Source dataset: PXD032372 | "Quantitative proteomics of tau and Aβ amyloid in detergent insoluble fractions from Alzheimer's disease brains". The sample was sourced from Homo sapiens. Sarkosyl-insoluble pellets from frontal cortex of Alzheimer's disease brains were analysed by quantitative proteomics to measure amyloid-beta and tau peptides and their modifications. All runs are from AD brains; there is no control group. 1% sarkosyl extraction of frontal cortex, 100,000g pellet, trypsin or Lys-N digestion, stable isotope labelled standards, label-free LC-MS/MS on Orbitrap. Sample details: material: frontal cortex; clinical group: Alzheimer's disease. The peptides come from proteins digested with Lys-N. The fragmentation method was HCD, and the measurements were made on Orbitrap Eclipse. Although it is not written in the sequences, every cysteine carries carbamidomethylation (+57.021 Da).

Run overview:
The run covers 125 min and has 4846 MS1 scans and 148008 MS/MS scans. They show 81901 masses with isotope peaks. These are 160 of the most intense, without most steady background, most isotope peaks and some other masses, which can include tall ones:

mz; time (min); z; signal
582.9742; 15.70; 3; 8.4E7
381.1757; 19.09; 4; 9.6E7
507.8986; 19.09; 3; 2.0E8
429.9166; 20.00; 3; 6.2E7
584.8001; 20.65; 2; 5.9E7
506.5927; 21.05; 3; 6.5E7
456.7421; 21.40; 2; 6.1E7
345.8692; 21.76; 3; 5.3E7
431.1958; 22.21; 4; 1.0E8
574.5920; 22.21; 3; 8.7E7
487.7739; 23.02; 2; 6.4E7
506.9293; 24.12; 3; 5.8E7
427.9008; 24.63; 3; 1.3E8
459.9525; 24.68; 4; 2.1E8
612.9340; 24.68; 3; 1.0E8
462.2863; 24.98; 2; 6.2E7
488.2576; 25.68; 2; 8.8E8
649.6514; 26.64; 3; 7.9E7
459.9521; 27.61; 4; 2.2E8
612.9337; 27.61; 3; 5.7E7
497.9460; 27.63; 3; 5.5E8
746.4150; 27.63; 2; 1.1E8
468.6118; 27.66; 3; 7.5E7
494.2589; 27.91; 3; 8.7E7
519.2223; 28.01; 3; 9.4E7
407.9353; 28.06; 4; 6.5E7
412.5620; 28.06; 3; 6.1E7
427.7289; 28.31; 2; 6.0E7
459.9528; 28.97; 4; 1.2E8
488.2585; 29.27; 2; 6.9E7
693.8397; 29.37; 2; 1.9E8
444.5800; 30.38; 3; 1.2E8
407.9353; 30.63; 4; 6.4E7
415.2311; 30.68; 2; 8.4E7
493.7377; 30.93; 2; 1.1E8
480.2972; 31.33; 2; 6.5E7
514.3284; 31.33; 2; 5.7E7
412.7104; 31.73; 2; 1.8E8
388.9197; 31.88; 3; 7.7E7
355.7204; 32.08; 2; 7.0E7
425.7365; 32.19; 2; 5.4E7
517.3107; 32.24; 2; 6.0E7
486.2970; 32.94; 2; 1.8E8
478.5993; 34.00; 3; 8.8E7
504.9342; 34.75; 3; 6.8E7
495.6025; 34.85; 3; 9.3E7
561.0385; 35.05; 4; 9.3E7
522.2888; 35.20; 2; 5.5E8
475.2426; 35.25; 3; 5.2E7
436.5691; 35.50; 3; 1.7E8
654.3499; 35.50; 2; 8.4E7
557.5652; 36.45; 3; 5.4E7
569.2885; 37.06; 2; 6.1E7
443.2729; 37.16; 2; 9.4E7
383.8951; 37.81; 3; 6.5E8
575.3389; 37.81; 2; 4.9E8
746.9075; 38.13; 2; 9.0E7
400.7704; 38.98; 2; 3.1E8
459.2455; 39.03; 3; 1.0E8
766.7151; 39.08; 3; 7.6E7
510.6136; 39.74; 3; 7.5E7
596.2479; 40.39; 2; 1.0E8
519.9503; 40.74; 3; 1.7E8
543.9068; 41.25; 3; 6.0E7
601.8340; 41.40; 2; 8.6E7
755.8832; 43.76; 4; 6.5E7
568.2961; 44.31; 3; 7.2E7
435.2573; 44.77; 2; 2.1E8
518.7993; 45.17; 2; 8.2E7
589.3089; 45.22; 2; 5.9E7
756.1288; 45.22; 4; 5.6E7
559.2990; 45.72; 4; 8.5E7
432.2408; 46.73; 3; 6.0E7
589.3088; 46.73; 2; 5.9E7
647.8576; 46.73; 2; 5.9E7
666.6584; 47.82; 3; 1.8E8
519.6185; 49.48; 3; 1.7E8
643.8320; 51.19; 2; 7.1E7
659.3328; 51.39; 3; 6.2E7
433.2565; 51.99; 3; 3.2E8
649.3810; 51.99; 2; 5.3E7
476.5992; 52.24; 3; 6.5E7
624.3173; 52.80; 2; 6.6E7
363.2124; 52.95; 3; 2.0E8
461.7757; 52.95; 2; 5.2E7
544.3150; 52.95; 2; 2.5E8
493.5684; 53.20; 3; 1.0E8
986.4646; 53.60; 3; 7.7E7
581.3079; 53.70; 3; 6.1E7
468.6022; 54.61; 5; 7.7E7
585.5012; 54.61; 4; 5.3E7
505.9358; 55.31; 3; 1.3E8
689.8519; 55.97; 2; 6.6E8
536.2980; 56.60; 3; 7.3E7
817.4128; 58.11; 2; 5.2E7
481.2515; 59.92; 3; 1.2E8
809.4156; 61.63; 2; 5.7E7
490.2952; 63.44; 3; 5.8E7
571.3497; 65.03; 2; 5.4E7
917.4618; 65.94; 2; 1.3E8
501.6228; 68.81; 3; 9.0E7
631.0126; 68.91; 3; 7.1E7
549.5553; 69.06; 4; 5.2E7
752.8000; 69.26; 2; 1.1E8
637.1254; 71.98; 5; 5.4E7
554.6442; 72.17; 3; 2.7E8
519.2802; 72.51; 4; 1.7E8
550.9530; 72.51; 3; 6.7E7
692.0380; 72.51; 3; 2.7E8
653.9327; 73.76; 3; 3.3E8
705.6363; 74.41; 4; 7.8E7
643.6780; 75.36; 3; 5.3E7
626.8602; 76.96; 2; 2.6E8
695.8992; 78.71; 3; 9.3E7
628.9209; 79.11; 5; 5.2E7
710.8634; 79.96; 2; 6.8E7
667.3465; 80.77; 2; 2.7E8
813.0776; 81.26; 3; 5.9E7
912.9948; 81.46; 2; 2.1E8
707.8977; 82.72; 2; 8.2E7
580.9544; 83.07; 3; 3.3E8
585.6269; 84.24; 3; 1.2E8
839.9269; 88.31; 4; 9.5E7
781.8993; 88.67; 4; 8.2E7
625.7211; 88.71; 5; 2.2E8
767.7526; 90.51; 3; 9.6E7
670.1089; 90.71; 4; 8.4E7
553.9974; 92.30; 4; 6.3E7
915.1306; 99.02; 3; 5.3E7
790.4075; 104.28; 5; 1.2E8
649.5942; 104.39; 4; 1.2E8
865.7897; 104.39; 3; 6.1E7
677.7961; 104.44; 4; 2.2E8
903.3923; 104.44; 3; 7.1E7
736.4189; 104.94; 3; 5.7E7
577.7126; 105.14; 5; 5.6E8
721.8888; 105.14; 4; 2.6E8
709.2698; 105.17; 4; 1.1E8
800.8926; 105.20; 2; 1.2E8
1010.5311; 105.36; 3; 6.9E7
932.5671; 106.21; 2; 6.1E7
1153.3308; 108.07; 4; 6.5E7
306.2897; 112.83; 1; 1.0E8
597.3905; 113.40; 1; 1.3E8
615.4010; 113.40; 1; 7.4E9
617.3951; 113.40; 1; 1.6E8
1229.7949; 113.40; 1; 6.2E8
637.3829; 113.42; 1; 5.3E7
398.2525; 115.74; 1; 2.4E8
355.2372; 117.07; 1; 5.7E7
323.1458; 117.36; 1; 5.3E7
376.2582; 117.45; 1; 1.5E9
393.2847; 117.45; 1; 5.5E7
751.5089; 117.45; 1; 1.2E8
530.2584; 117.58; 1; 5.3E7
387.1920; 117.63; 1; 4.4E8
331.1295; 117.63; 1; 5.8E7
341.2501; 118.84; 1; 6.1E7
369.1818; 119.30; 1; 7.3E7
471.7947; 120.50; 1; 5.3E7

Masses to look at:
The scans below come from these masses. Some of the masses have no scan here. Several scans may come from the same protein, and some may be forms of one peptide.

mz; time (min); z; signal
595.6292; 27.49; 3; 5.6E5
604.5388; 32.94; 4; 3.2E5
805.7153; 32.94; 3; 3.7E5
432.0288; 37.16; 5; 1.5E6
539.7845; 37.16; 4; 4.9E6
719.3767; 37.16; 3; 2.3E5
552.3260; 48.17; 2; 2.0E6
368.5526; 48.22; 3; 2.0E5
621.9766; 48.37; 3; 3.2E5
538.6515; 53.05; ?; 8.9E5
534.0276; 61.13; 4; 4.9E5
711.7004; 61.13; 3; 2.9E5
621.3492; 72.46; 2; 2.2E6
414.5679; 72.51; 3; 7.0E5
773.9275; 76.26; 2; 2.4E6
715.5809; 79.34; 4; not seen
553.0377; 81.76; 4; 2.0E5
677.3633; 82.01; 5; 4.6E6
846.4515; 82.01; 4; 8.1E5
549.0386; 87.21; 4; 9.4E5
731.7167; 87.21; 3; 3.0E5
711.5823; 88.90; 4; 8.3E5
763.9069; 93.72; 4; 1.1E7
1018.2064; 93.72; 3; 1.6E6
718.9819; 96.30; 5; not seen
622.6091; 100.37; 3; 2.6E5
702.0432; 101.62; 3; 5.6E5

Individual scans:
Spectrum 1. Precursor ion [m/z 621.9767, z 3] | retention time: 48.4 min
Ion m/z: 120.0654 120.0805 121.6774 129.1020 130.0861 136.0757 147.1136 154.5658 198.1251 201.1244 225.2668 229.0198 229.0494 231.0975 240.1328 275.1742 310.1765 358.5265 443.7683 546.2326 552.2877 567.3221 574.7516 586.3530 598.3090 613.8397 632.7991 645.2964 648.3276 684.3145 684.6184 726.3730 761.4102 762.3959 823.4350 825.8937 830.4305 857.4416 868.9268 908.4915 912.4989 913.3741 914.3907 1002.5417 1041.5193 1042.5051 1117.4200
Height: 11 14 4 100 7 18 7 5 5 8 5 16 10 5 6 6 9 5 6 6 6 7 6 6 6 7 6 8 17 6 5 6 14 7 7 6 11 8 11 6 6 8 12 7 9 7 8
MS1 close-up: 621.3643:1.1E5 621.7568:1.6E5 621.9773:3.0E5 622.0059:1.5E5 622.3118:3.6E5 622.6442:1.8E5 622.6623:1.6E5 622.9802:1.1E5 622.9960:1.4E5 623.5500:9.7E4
Candidates:
1. KSLYSMIKNDTSGEYK - 0.90
Source protein: Annexin A6 (ANXA6, P08133)
Fragment matches: 129.1020 [y1-H2O]; 130.0861 [y1-NH3]; 136.0757 [immonium Y]; 147.1136 [y1]; 198.1251 [b2-H2O]; 310.1765 [y2]; 684.3145 [y6]; 823.4350 [b7]; 913.3741 [y8]

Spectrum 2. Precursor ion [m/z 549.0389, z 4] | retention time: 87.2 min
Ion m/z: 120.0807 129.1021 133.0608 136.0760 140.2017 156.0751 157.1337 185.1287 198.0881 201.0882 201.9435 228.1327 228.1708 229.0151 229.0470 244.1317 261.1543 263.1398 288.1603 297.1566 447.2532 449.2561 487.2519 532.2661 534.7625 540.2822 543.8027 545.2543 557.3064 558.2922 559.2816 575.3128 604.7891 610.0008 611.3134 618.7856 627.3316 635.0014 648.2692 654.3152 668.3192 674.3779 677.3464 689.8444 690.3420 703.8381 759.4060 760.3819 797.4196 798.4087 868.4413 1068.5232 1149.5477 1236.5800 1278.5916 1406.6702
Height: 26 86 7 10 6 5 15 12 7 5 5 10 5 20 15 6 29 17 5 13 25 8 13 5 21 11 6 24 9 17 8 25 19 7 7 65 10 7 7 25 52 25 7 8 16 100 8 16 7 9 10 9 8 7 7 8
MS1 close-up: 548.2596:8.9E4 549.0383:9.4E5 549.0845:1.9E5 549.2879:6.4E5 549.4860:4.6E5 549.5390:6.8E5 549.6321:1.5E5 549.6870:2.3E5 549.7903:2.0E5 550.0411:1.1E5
Candidates:
1. KEMSGDVRDAFVAIVQSVKN - 0.99
Source protein: Annexin A6 (ANXA6, P08133)
Fragment matches: 120.0807 [immonium F]; 133.0608 [y1]; 157.1337 [internal AI-CO]; 185.1287 [internal AI]; 228.1327 [internal VQ]; 228.1708 [internal VK]; 244.1317 [y2-NH3]; 261.1543 [y2]; 288.1603 [y5^2]; 447.2532 [y4]; 540.2822 [b15^3]; 545.2543 [b10^2]; 557.3064 [y5-H2O]; 558.2922 [y5-NH3]; 575.3128 [y5]; 618.7856 [b11^2]; 648.2692 [b6]; 668.3192 [b12^2]; 674.3779 [y6]; 703.8381 [b13^2]; 760.3819 [b14^2]; 1236.5800 [b11]; 1406.6702 [b13]

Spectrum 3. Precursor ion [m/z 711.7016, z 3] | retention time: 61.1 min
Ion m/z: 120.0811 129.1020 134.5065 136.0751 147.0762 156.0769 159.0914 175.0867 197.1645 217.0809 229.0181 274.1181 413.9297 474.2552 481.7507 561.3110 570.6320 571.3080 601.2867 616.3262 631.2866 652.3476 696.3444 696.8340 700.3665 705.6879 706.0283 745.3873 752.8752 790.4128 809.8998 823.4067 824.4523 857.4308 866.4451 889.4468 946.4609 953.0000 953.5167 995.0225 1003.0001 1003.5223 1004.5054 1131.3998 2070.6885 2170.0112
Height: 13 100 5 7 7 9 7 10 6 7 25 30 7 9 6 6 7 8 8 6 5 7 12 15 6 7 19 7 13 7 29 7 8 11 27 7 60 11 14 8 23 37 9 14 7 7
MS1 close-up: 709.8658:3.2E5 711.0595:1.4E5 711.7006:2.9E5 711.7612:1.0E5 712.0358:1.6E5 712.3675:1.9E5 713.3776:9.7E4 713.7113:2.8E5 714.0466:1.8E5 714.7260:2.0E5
Candidates:
1. KLCLNICVGESGDRLTRAA - 0.90
Source protein: Large ribosomal subunit protein uL5 (RPL11, P62913)
Fragment matches: 616.3262 [y12^2]; 696.3444 [y13^2]; 705.6879 [parent-H2O^3]; 706.0283 [parent-NH3^3]; 752.8752 [y14^2]; 809.8998 [y15^2]; 857.4308 [y16-H2O^2]; 866.4451 [y16^2]; 946.4609 [y17^2]; 1003.0001 [y18^2]

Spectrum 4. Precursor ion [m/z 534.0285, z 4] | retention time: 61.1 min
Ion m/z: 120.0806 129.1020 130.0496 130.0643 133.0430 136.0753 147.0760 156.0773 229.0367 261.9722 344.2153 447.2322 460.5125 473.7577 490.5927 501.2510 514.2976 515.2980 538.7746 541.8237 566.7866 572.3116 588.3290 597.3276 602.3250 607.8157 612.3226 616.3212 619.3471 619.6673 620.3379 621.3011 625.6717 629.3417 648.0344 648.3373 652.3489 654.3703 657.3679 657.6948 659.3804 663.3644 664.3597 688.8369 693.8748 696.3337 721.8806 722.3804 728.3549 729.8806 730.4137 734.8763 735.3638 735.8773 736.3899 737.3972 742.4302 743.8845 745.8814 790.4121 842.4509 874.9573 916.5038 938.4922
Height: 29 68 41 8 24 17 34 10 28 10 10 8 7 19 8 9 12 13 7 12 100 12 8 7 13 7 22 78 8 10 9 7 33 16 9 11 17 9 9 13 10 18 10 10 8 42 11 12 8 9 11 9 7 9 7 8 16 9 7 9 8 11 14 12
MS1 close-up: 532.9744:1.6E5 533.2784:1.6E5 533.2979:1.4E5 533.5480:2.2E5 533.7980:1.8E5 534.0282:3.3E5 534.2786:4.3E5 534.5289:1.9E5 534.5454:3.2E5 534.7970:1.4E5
Candidates:
1. KLCLNICVGESGDRLTRAA - 0.90
Source protein: Large ribosomal subunit protein uL5 (RPL11, P62913)
Fragment matches: 133.0430 [immonium C(cam)]; 344.2153 [y6^2]; 473.7577 [y9^2]; 501.2510 [internal LCLN]; 514.2976 [y5-NH3]; 515.2980 [b4]; 566.7866 [y11^2]; 616.3212 [y12^2]; 629.3417 [b5]; 696.3337 [y13^2]; 742.4302 [b6]; 842.4509 [y8-NH3]

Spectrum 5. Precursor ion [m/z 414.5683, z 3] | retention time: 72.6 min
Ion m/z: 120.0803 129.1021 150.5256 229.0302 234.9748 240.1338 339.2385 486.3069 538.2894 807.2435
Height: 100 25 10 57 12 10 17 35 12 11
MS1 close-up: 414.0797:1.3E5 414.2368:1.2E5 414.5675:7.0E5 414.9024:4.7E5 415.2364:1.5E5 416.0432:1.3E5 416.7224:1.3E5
Candidates:
1. KPLFFADKLY - 0.90
Source protein: Annexin A6 (ANXA6, P08133)
Fragment matches: 120.0803 [immonium F]; 339.2385 [b3]; 486.3069 [b4]; 538.2894 [y4]

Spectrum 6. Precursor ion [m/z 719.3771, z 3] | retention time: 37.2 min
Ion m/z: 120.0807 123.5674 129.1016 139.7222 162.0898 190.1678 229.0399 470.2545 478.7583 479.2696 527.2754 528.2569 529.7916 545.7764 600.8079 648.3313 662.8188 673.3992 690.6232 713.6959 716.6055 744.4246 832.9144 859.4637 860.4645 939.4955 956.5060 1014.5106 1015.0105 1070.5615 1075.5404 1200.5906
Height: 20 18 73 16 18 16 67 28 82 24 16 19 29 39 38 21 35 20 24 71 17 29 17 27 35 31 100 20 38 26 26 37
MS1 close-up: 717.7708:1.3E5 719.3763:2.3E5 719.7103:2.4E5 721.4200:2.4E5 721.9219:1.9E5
Candidates:
1. KGTVRPANDFNPDADAKALR - 0.90
Source protein: Annexin A6 (ANXA6, P08133)
Fragment matches: 120.0807 [immonium F]; 470.2545 [b9^2]; 478.7583 [y9^2]; 527.2754 [y10-NH3^2]; 600.8079 [b11^2]; 673.3992 [y6]; 713.6959 [parent-NH3^3]; 744.4246 [y7]; 859.4637 [y8]; 939.4955 [b9]; 956.5060 [y9]; 1014.5106 [y19^2]; 1015.0105 [y19^2 isotope]; 1070.5615 [y10]; 1200.5906 [b11]

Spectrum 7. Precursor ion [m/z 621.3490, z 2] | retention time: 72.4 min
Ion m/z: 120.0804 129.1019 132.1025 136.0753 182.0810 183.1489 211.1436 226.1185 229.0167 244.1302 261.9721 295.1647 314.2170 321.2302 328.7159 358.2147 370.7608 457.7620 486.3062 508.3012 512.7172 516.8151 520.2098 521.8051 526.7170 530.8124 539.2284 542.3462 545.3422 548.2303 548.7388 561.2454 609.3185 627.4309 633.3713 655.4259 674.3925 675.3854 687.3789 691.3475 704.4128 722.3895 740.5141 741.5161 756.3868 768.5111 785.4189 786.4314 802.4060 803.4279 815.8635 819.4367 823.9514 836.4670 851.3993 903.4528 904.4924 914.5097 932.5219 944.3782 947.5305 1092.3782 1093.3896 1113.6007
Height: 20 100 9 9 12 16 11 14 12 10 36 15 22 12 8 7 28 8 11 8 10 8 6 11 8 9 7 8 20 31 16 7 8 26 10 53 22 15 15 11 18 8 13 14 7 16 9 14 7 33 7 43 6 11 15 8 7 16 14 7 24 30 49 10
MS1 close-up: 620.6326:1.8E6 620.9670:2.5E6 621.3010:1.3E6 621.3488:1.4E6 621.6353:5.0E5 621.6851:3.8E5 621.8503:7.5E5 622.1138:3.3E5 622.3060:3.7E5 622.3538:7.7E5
Candidates:
1. KPLFFADKLY - 0.99
Source protein: Annexin A6 (ANXA6, P08133)
Fragment matches: 120.0804 [immonium F]; 136.0753 [immonium Y]; 182.0810 [y1]; 295.1647 [y2]; 321.2302 [b3-H2O]; 486.3062 [b4]; 521.8051 [b9-H2O^2]; 530.8124 [b9^2]; 609.3185 [y5]; 633.3713 [b5]; 687.3789 [b6-NH3]; 691.3475 [internal PLFFAD]; 704.4128 [b6]; 756.3868 [y6]; 802.4060 [b7-NH3]; 819.4367 [b7]; 903.4528 [y7]; 947.5305 [b8]; 1113.6007 [y9]

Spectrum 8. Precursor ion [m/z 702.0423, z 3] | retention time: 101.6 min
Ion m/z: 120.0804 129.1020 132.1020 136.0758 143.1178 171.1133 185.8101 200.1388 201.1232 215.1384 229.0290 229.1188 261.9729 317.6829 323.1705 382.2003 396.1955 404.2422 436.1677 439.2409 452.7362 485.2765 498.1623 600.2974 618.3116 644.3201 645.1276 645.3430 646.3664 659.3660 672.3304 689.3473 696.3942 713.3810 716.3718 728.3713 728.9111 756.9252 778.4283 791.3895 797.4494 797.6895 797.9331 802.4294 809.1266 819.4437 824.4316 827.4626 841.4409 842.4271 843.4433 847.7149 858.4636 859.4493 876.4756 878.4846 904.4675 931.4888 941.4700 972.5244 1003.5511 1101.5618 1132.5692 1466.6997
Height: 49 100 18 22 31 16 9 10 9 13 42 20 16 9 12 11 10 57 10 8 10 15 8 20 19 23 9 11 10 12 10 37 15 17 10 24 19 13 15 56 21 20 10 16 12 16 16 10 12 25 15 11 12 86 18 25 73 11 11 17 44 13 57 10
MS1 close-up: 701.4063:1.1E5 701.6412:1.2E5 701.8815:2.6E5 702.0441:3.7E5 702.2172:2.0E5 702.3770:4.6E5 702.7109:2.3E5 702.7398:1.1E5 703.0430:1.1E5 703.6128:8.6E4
Candidates:
1. KNICQFLVEIGLAKDDQL - 0.99
Source protein: Eukaryotic translation initiation factor 1 (EIF1, P41567)
Fragment matches: 120.0804 [immonium F]; 132.1020 [y1]; 143.1178 [internal IG-CO]; 171.1133 [internal IG]; 200.1388 [internal AK]; 201.1232 [internal VE-CO]; 229.1188 [internal VE]; 396.1955 [b6^2]; 436.1677 [internal CQF]; 452.7362 [b7^2]; 600.2974 [y5-H2O]; 618.3116 [y5]; 644.3201 [b5]; 672.3304 [y6-NH3]; 689.3473 [y6]; 791.3895 [b6]; 802.4294 [y7]; 841.4409 [y8-H2O]; 842.4271 [y8-NH3]; 859.4493 [y8]; 876.4756 [a7]; 904.4675 [b7]; 931.4888 [y16^2]; 972.5244 [y9]; 1003.5511 [b8]; 1101.5618 [y10]; 1132.5692 [b9]

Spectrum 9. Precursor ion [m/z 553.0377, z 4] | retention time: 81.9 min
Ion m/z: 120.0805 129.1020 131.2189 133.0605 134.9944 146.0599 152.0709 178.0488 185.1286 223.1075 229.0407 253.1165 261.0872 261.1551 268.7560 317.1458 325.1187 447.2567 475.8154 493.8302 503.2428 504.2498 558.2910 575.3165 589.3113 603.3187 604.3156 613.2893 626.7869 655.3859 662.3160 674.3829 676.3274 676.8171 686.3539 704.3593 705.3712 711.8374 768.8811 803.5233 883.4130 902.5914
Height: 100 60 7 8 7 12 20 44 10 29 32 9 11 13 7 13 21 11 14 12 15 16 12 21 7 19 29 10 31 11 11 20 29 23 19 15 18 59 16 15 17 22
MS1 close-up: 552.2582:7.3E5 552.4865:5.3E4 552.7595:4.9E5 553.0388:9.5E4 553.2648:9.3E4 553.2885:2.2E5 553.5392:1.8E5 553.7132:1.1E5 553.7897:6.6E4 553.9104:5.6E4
Relative to scan 2, the neutral mass is about 16.00 Da heavier. The peaks in common include scan 2's y1, y2, y4, y5 and y6. Moved by the same mass, divided by the ion's charge: that scan's b11^2 to 626.7869, b12^2 to 676.3274, b13^2 to 711.8374.
Candidates:
1. KEM[Oxidation]SGDVRDAFVAIVQSVKN - 0.90
Source protein: Annexin A6 (ANXA6, P08133)
Fragment matches: 120.0805 [immonium F]; 133.0605 [y1]; 261.1551 [y2]; 447.2567 [y4]; 558.2910 [y5-NH3]; 575.3165 [y5]; 626.7869 [b11^2]; 674.3829 [y6]; 676.3274 [b12^2]; 711.8374 [b13^2]

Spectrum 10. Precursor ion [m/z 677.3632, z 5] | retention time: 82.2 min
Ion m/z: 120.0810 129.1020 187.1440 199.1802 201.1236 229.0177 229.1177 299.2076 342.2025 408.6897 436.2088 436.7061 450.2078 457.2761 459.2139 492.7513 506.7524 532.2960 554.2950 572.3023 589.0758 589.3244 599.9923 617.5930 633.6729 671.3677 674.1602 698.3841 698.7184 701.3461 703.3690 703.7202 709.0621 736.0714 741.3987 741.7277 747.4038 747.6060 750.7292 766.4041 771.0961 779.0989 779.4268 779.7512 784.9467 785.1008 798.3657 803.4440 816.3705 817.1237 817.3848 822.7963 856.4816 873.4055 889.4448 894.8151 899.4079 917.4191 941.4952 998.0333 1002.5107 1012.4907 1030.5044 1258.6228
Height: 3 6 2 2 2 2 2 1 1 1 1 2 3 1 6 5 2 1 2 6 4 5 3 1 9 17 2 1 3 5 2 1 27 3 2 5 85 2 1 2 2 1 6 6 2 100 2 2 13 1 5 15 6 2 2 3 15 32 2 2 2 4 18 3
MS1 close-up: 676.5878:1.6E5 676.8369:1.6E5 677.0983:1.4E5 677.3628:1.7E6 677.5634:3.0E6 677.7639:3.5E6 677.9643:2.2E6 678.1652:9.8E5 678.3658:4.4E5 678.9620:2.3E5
Candidates:
1. KGLGTDEDTIIDIITHRSNVQRQQIRQTF - 0.90
Source protein: Annexin A6 (ANXA6, P08133)
Fragment matches: 120.0810 [immonium F]; 201.1236 [internal ID-CO]; 229.1177 [internal ID]; 299.2076 [b3]; 342.2025 [internal IID]; 408.6897 [b8^2]; 450.2078 [b9-H2O^2]; 457.2761 [b5]; 459.2139 [b9^2]; 506.7524 [b10-H2O^2]; 572.3023 [b6]; 599.9923 [y14^3]; 633.6729 [y15^3]; 671.3677 [y16^3]; 701.3461 [b7]; 709.0621 [y17^3]; 747.4038 [y18^3]; 785.1008 [y19^3]; 798.3657 [b8-H2O]; 816.3705 [b8]; 822.7963 [y20^3]; 856.4816 [y21^3]; 894.8151 [y22^3]; 899.4079 [b9-H2O]; 917.4191 [b9]; 941.4952 [y15-NH3^2]; 998.0333 [y16-NH3^2]; 1002.5107 [a10]; 1012.4907 [b10-H2O]; 1030.5044 [b10]; 1258.6228 [b12]

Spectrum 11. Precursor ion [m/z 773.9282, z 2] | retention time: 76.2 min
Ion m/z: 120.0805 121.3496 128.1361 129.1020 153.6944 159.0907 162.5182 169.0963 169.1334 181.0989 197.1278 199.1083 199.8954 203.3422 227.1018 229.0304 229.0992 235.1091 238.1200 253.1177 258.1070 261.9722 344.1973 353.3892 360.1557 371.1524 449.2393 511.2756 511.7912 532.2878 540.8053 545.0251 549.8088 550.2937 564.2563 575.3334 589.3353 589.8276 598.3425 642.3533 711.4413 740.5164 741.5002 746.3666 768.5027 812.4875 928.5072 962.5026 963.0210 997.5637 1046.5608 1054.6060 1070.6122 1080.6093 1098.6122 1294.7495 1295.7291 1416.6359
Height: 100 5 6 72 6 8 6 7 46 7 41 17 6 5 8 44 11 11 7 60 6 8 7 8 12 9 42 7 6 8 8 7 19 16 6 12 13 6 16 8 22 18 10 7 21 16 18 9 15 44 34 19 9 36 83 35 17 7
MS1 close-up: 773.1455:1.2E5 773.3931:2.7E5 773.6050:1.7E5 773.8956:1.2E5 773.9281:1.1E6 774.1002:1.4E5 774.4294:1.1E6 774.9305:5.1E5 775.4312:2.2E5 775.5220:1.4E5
Candidates:
1. KVLEQLTGQTPVFS - 0.90
Source protein: Large ribosomal subunit protein uL5 (RPL11, P62913)
Fragment matches: 120.0805 [immonium F]; 169.1334 [internal PV-CO]; 181.0989 [internal TP-H2O]; 197.1278 [internal PV]; 199.1083 [internal TP]; 235.1091 [y2-H2O]; 253.1177 [y2]; 258.1070 [internal EQ]; 344.1973 [internal PVF]; 449.2393 [y4]; 540.8053 [b10-H2O^2]; 549.8088 [b10^2]; 550.2937 [y5]; 589.3353 [b11-H2O^2]; 589.8276 [b11-NH3^2]; 598.3425 [b11^2]; 711.4413 [b6]; 812.4875 [b7]; 997.5637 [b9]; 1080.6093 [b10-H2O]; 1098.6122 [b10]; 1294.7495 [b12]

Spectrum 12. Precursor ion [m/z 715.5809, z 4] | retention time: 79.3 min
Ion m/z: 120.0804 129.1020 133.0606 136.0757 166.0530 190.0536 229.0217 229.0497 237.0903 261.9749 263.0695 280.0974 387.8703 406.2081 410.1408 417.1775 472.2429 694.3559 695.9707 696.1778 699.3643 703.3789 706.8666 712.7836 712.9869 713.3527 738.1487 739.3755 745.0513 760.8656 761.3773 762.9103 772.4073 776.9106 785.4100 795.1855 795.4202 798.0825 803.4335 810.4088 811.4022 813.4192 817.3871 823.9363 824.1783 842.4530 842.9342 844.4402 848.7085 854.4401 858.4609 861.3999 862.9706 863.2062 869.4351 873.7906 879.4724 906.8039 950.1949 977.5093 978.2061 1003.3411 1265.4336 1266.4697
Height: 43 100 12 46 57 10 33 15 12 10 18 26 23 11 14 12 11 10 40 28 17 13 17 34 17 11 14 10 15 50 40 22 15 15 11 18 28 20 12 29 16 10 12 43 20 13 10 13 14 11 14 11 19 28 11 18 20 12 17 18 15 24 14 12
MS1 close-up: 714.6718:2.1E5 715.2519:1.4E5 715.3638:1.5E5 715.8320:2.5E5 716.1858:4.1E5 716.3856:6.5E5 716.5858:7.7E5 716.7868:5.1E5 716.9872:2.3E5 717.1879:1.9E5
Candidates:
1. KYRGSIHDFPGFDPNQDAEALYTAM[Oxidation] - 0.60
Source protein: Annexin A6 (ANXA6, P08133), if the peptide is right
Fragment matches: 120.0804 [immonium F]; 136.0757 [immonium Y]; 166.0530 [y1]; 237.0903 [y2]; 694.3559 [b12-H2O^2]; 760.8656 [b13^2]; 842.4530 [b7]

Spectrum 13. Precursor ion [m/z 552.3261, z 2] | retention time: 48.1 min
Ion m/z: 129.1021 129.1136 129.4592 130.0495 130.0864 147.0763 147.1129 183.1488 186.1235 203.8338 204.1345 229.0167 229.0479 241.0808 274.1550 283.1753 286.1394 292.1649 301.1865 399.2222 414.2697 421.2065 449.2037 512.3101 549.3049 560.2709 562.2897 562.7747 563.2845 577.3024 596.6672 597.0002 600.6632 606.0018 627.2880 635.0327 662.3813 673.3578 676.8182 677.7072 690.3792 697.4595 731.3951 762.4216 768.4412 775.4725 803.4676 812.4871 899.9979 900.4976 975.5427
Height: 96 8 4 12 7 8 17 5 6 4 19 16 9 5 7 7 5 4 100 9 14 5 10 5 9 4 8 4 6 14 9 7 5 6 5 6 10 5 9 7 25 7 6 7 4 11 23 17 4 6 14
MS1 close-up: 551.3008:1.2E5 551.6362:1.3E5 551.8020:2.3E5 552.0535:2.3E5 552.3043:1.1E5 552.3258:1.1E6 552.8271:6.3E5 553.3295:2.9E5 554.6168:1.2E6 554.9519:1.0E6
Candidates:
1. KYDGIILPGK - 0.99
Source protein: Large ribosomal subunit protein uL5 (RPL11, P62913)
Fragment matches: 129.1021 [y1-H2O]; 130.0864 [y1-NH3]; 147.1129 [y1]; 186.1235 [y2-H2O]; 204.1345 [y2]; 274.1550 [b2-H2O]; 283.1753 [y3-H2O]; 286.1394 [internal DGI]; 292.1649 [b2]; 301.1865 [y3]; 399.2222 [internal DGII]; 414.2697 [y4]; 449.2037 [internal YDGI]; 549.3049 [a5]; 560.2709 [b5-NH3]; 577.3024 [b5]; 662.3813 [a6]; 673.3578 [b6-NH3]; 690.3792 [b6]; 697.4595 [y7]; 775.4725 [a7]; 803.4676 [b7]; 812.4871 [y8]; 975.5427 [y9]

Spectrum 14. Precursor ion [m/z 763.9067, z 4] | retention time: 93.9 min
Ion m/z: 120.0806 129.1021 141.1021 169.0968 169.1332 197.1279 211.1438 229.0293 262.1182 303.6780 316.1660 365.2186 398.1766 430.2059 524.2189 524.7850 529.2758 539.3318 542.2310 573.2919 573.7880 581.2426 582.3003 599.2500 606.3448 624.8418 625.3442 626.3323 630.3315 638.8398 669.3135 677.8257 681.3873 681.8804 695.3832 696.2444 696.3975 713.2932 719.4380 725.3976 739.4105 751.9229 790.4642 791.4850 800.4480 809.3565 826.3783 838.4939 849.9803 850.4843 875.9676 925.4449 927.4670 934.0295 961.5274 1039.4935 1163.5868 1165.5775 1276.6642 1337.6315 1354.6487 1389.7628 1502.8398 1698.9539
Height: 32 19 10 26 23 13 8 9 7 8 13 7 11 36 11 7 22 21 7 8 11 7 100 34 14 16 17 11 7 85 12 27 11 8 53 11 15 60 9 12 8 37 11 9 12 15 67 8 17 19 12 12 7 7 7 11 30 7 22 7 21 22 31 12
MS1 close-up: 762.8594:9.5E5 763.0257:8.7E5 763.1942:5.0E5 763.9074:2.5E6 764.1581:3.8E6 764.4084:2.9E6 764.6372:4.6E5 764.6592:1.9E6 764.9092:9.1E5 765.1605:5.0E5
Candidates:
1. KFRQQPNAGKKQDHTIVDTVLM[Oxidation]APRSA - 0.40
2. IKCMFEKLERARATTKKIEDLTELE - 0.15
Source protein: Integrin beta-4 (ITGB4, P16144), if the peptide is right
Fragment matches under the best match: 120.0806 [immonium F]; 316.1660 [y3-NH3]; 695.3832 [y13^2]; 961.5274 [y9]; 1276.6642 [b22^2]; 1389.7628 [y13]

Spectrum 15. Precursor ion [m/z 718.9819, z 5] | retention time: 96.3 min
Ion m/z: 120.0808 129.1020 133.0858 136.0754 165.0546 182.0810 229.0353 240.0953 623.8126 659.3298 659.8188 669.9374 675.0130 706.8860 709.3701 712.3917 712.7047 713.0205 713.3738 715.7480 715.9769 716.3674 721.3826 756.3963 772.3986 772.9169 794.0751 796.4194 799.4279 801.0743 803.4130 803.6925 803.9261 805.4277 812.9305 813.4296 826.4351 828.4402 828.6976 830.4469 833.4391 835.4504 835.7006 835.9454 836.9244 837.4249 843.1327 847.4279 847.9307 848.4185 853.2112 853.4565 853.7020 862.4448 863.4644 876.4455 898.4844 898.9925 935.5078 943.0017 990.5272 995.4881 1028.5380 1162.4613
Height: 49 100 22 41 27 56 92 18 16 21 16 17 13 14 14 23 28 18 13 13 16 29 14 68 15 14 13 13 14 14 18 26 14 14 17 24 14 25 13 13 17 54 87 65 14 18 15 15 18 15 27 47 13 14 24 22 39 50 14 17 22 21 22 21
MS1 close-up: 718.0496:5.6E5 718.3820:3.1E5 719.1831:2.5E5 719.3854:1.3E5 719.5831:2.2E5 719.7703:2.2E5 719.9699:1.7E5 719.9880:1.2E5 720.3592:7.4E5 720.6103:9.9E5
Candidates:
1. KKAMEGAGTDEKALIEILATRTNAEIRAINEAY - 0.60
Source protein: Annexin A6 (ANXA6, P08133), if the peptide is right
Fragment matches: 129.1020 [b2^2]; 136.0754 [immonium Y]; 182.0810 [y1]; 623.8126 [b12^2]; 659.3298 [b13^2]; 716.3674 [b7]; 772.3986 [b15^2]; 836.9244 [b16^2]; 837.4249 [b16^2 isotope]

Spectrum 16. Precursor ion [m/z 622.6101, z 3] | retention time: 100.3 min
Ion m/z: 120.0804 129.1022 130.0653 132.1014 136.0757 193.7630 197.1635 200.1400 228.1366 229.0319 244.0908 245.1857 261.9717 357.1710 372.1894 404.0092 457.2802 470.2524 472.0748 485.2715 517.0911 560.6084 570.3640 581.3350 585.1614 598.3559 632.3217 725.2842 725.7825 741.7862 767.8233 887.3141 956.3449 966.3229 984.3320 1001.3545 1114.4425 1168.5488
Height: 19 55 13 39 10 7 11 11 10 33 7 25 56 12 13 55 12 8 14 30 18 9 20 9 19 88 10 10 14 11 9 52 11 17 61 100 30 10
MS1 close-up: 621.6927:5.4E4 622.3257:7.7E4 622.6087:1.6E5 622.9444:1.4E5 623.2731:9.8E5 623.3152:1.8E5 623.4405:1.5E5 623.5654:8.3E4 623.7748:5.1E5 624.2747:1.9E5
Candidates: no confident match

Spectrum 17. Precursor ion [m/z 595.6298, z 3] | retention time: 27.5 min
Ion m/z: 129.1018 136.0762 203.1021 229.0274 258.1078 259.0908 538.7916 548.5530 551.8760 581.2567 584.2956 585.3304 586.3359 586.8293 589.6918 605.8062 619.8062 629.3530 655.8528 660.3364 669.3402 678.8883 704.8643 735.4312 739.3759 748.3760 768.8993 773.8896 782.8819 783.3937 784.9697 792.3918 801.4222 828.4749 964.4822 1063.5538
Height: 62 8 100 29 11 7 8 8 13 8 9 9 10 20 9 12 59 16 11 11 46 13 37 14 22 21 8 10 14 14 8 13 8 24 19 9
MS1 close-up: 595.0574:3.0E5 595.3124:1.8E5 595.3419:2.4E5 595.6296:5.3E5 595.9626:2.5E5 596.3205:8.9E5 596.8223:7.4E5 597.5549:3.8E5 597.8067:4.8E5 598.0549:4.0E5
Candidates:
1. KGEAAAERPGEAAVASSPS - 0.90
Source protein: Myristoylated alanine-rich C-kinase substrate (MARCKS, P29966)
Fragment matches: 203.1021 [y2]; 258.1078 [internal GEA]; 584.2956 [b12^2]; 619.8062 [b13^2]; 660.3364 [b14-H2O^2]; 669.3402 [b14^2]; 704.8643 [b15^2]; 739.3759 [b16-H2O^2]; 748.3760 [b16^2]; 782.8819 [b17-H2O^2]; 783.3937 [b17-NH3^2]

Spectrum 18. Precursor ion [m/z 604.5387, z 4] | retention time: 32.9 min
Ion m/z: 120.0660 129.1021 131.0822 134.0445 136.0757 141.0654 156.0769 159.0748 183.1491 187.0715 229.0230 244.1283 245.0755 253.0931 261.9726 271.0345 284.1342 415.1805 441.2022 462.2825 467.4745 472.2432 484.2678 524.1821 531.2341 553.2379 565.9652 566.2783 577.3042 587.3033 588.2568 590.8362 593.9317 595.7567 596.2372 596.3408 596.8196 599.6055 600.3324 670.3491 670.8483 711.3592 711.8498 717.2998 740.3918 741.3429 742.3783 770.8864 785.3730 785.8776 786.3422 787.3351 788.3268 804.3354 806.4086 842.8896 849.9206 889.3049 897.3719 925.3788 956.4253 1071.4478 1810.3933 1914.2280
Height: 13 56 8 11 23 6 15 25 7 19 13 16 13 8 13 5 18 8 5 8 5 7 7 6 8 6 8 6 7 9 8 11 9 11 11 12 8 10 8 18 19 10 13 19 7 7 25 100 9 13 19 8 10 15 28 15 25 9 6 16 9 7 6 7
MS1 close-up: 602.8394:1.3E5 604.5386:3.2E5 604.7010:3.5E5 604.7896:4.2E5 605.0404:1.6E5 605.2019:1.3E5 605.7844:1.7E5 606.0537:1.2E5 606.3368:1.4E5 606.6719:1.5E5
Candidates:
1. KEDGTGESAGGSPARSLTRSSTYT - 0.90
Source protein: Syntaphilin (SNPH, O15079)
Fragment matches: 120.0660 [y1]; 136.0757 [immonium Y]; 531.2341 [b5]; 577.3042 [y10-H2O^2]; 588.2568 [b6]; 670.3491 [y12^2]; 670.8483 [y12^2 isotope]; 717.2998 [b7]; 742.3783 [y14^2]; 770.8864 [y15^2]; 804.3354 [b8]; 806.4086 [y16^2]; 842.8896 [b18-NH3^2]; 849.9206 [y17^2]

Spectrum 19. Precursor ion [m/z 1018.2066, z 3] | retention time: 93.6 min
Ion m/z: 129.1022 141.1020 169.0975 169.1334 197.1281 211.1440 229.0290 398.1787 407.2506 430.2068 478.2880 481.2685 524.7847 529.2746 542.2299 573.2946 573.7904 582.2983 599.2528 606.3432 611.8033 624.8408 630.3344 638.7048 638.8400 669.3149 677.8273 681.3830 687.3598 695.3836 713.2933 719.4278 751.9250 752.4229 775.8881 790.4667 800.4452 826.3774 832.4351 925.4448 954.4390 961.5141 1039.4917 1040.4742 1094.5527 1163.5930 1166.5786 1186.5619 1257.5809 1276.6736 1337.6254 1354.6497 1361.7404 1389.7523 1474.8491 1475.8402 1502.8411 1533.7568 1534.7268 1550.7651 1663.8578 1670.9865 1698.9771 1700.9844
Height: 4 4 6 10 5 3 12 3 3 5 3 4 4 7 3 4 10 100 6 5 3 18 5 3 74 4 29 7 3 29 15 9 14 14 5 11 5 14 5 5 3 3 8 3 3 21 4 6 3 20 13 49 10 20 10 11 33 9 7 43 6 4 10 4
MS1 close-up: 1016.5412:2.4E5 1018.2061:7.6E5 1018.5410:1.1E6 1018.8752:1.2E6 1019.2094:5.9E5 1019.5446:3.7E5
Candidates:
1. KFRQQPNAGKKQDHTIVDTVLM[Oxidation]APRSA - 0.45
2. M[Oxidation]RIKLQSTNHPNNLLKELNKCRLSE - 0.20
Source protein: Integrin beta-4 (ITGB4, P16144), if the peptide is right
Fragment matches under the best match: 481.2685 [y9^2]; 695.3836 [y13^2]; 832.4351 [b14^2]; 961.5141 [y9]; 1276.6736 [b22^2]; 1389.7523 [y13]; 1663.8578 [b14]

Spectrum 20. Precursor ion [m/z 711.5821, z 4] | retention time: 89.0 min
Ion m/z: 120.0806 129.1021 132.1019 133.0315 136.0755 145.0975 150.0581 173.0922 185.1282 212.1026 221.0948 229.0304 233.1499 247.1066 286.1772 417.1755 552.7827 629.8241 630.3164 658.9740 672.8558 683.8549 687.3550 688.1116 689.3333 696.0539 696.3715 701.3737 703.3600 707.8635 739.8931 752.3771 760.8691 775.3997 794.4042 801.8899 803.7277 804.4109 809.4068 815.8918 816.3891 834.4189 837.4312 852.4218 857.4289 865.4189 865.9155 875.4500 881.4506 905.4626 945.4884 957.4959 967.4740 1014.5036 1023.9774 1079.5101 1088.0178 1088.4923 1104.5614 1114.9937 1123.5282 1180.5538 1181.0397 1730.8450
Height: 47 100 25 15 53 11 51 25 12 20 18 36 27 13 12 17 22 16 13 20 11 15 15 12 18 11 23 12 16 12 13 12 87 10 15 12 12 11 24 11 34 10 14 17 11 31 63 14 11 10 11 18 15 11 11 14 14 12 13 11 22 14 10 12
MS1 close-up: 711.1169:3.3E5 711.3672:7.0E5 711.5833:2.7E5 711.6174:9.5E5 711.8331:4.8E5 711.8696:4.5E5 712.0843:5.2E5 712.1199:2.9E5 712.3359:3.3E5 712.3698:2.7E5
Candidates:
1. KYRGSIHDFPGFDPNQDAEALYTAM - 0.90
Source protein: Annexin A6 (ANXA6, P08133)
Fragment matches: 120.0806 [immonium F]; 136.0755 [immonium Y]; 150.0581 [y1]; 221.0948 [y2]; 417.1755 [internal DFPG]; 552.7827 [b9^2]; 629.8241 [b11^2]; 658.9740 [b17^3]; 703.3600 [b12^2]; 760.8691 [b13^2]; 809.4068 [b14^2]; 957.4959 [b8]; 1088.0178 [b19^2]; 1104.5614 [b9]; 1114.9937 [b20-NH3^2]; 1123.5282 [b20^2]

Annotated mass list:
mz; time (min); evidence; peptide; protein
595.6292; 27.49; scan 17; KGEAAAERPGEAAVASSPS; MARCKS
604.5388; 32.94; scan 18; KEDGTGESAGGSPARSLTRSSTYT; SNPH
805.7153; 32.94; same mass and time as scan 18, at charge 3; KEDGTGESAGGSPARSLTRSSTYT; SNPH
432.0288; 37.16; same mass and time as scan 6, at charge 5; KGTVRPANDFNPDADAKALR; ANXA6
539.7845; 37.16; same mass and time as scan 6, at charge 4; KGTVRPANDFNPDADAKALR; ANXA6
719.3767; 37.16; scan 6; KGTVRPANDFNPDADAKALR; ANXA6
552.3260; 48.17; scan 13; KYDGIILPGK; RPL11
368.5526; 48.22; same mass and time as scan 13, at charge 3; KYDGIILPGK; RPL11
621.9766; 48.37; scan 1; KSLYSMIKNDTSGEYK; ANXA6
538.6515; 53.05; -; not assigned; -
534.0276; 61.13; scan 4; KLCLNICVGESGDRLTRAA; RPL11
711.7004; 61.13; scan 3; KLCLNICVGESGDRLTRAA; RPL11
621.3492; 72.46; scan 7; KPLFFADKLY; ANXA6
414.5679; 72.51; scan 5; KPLFFADKLY; ANXA6
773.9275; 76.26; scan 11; KVLEQLTGQTPVFS; RPL11
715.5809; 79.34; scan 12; KYRGSIHDFPGFDPNQDAEALYTAM[Oxidation] (uncertain); ANXA6, if the peptide is right
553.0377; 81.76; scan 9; KEM[Oxidation]SGDVRDAFVAIVQSVKN; ANXA6
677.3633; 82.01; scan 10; KGLGTDEDTIIDIITHRSNVQRQQIRQTF; ANXA6
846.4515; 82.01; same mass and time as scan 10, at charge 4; KGLGTDEDTIIDIITHRSNVQRQQIRQTF; ANXA6
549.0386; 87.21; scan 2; KEMSGDVRDAFVAIVQSVKN; ANXA6
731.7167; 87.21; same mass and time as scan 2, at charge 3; KEMSGDVRDAFVAIVQSVKN; ANXA6
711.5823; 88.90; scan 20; KYRGSIHDFPGFDPNQDAEALYTAM; ANXA6
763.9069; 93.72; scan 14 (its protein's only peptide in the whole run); KFRQQPNAGKKQDHTIVDTVLM[Oxidation]APRSA (only a guess); ITGB4, if the peptide is right (rests on one peptide)
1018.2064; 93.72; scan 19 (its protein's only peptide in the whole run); KFRQQPNAGKKQDHTIVDTVLM[Oxidation]APRSA (only a guess); ITGB4, if the peptide is right (rests on one peptide)
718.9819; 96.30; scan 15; KKAMEGAGTDEKALIEILATRTNAEIRAINEAY (uncertain); ANXA6, if the peptide is right
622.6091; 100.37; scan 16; not assigned; -
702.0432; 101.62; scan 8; KNICQFLVEIGLAKDDQL; EIF1

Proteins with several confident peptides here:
- Scans 1, 2, 5, 6, 7, 9, 10 and 20: 6 peptides of Annexin A6 (ANXA6, P08133). These scans cover residues 9-33, 299-314, 354-373, 377-405 and 580-609 of its 673 residues. Scans 12 and 15 may belong here too.
- Scans 3, 4, 11 and 13: 3 peptides of Large ribosomal subunit protein uL5 (RPL11, P62913). These scans cover residues 19-51 and 169-178 of its 178 residues.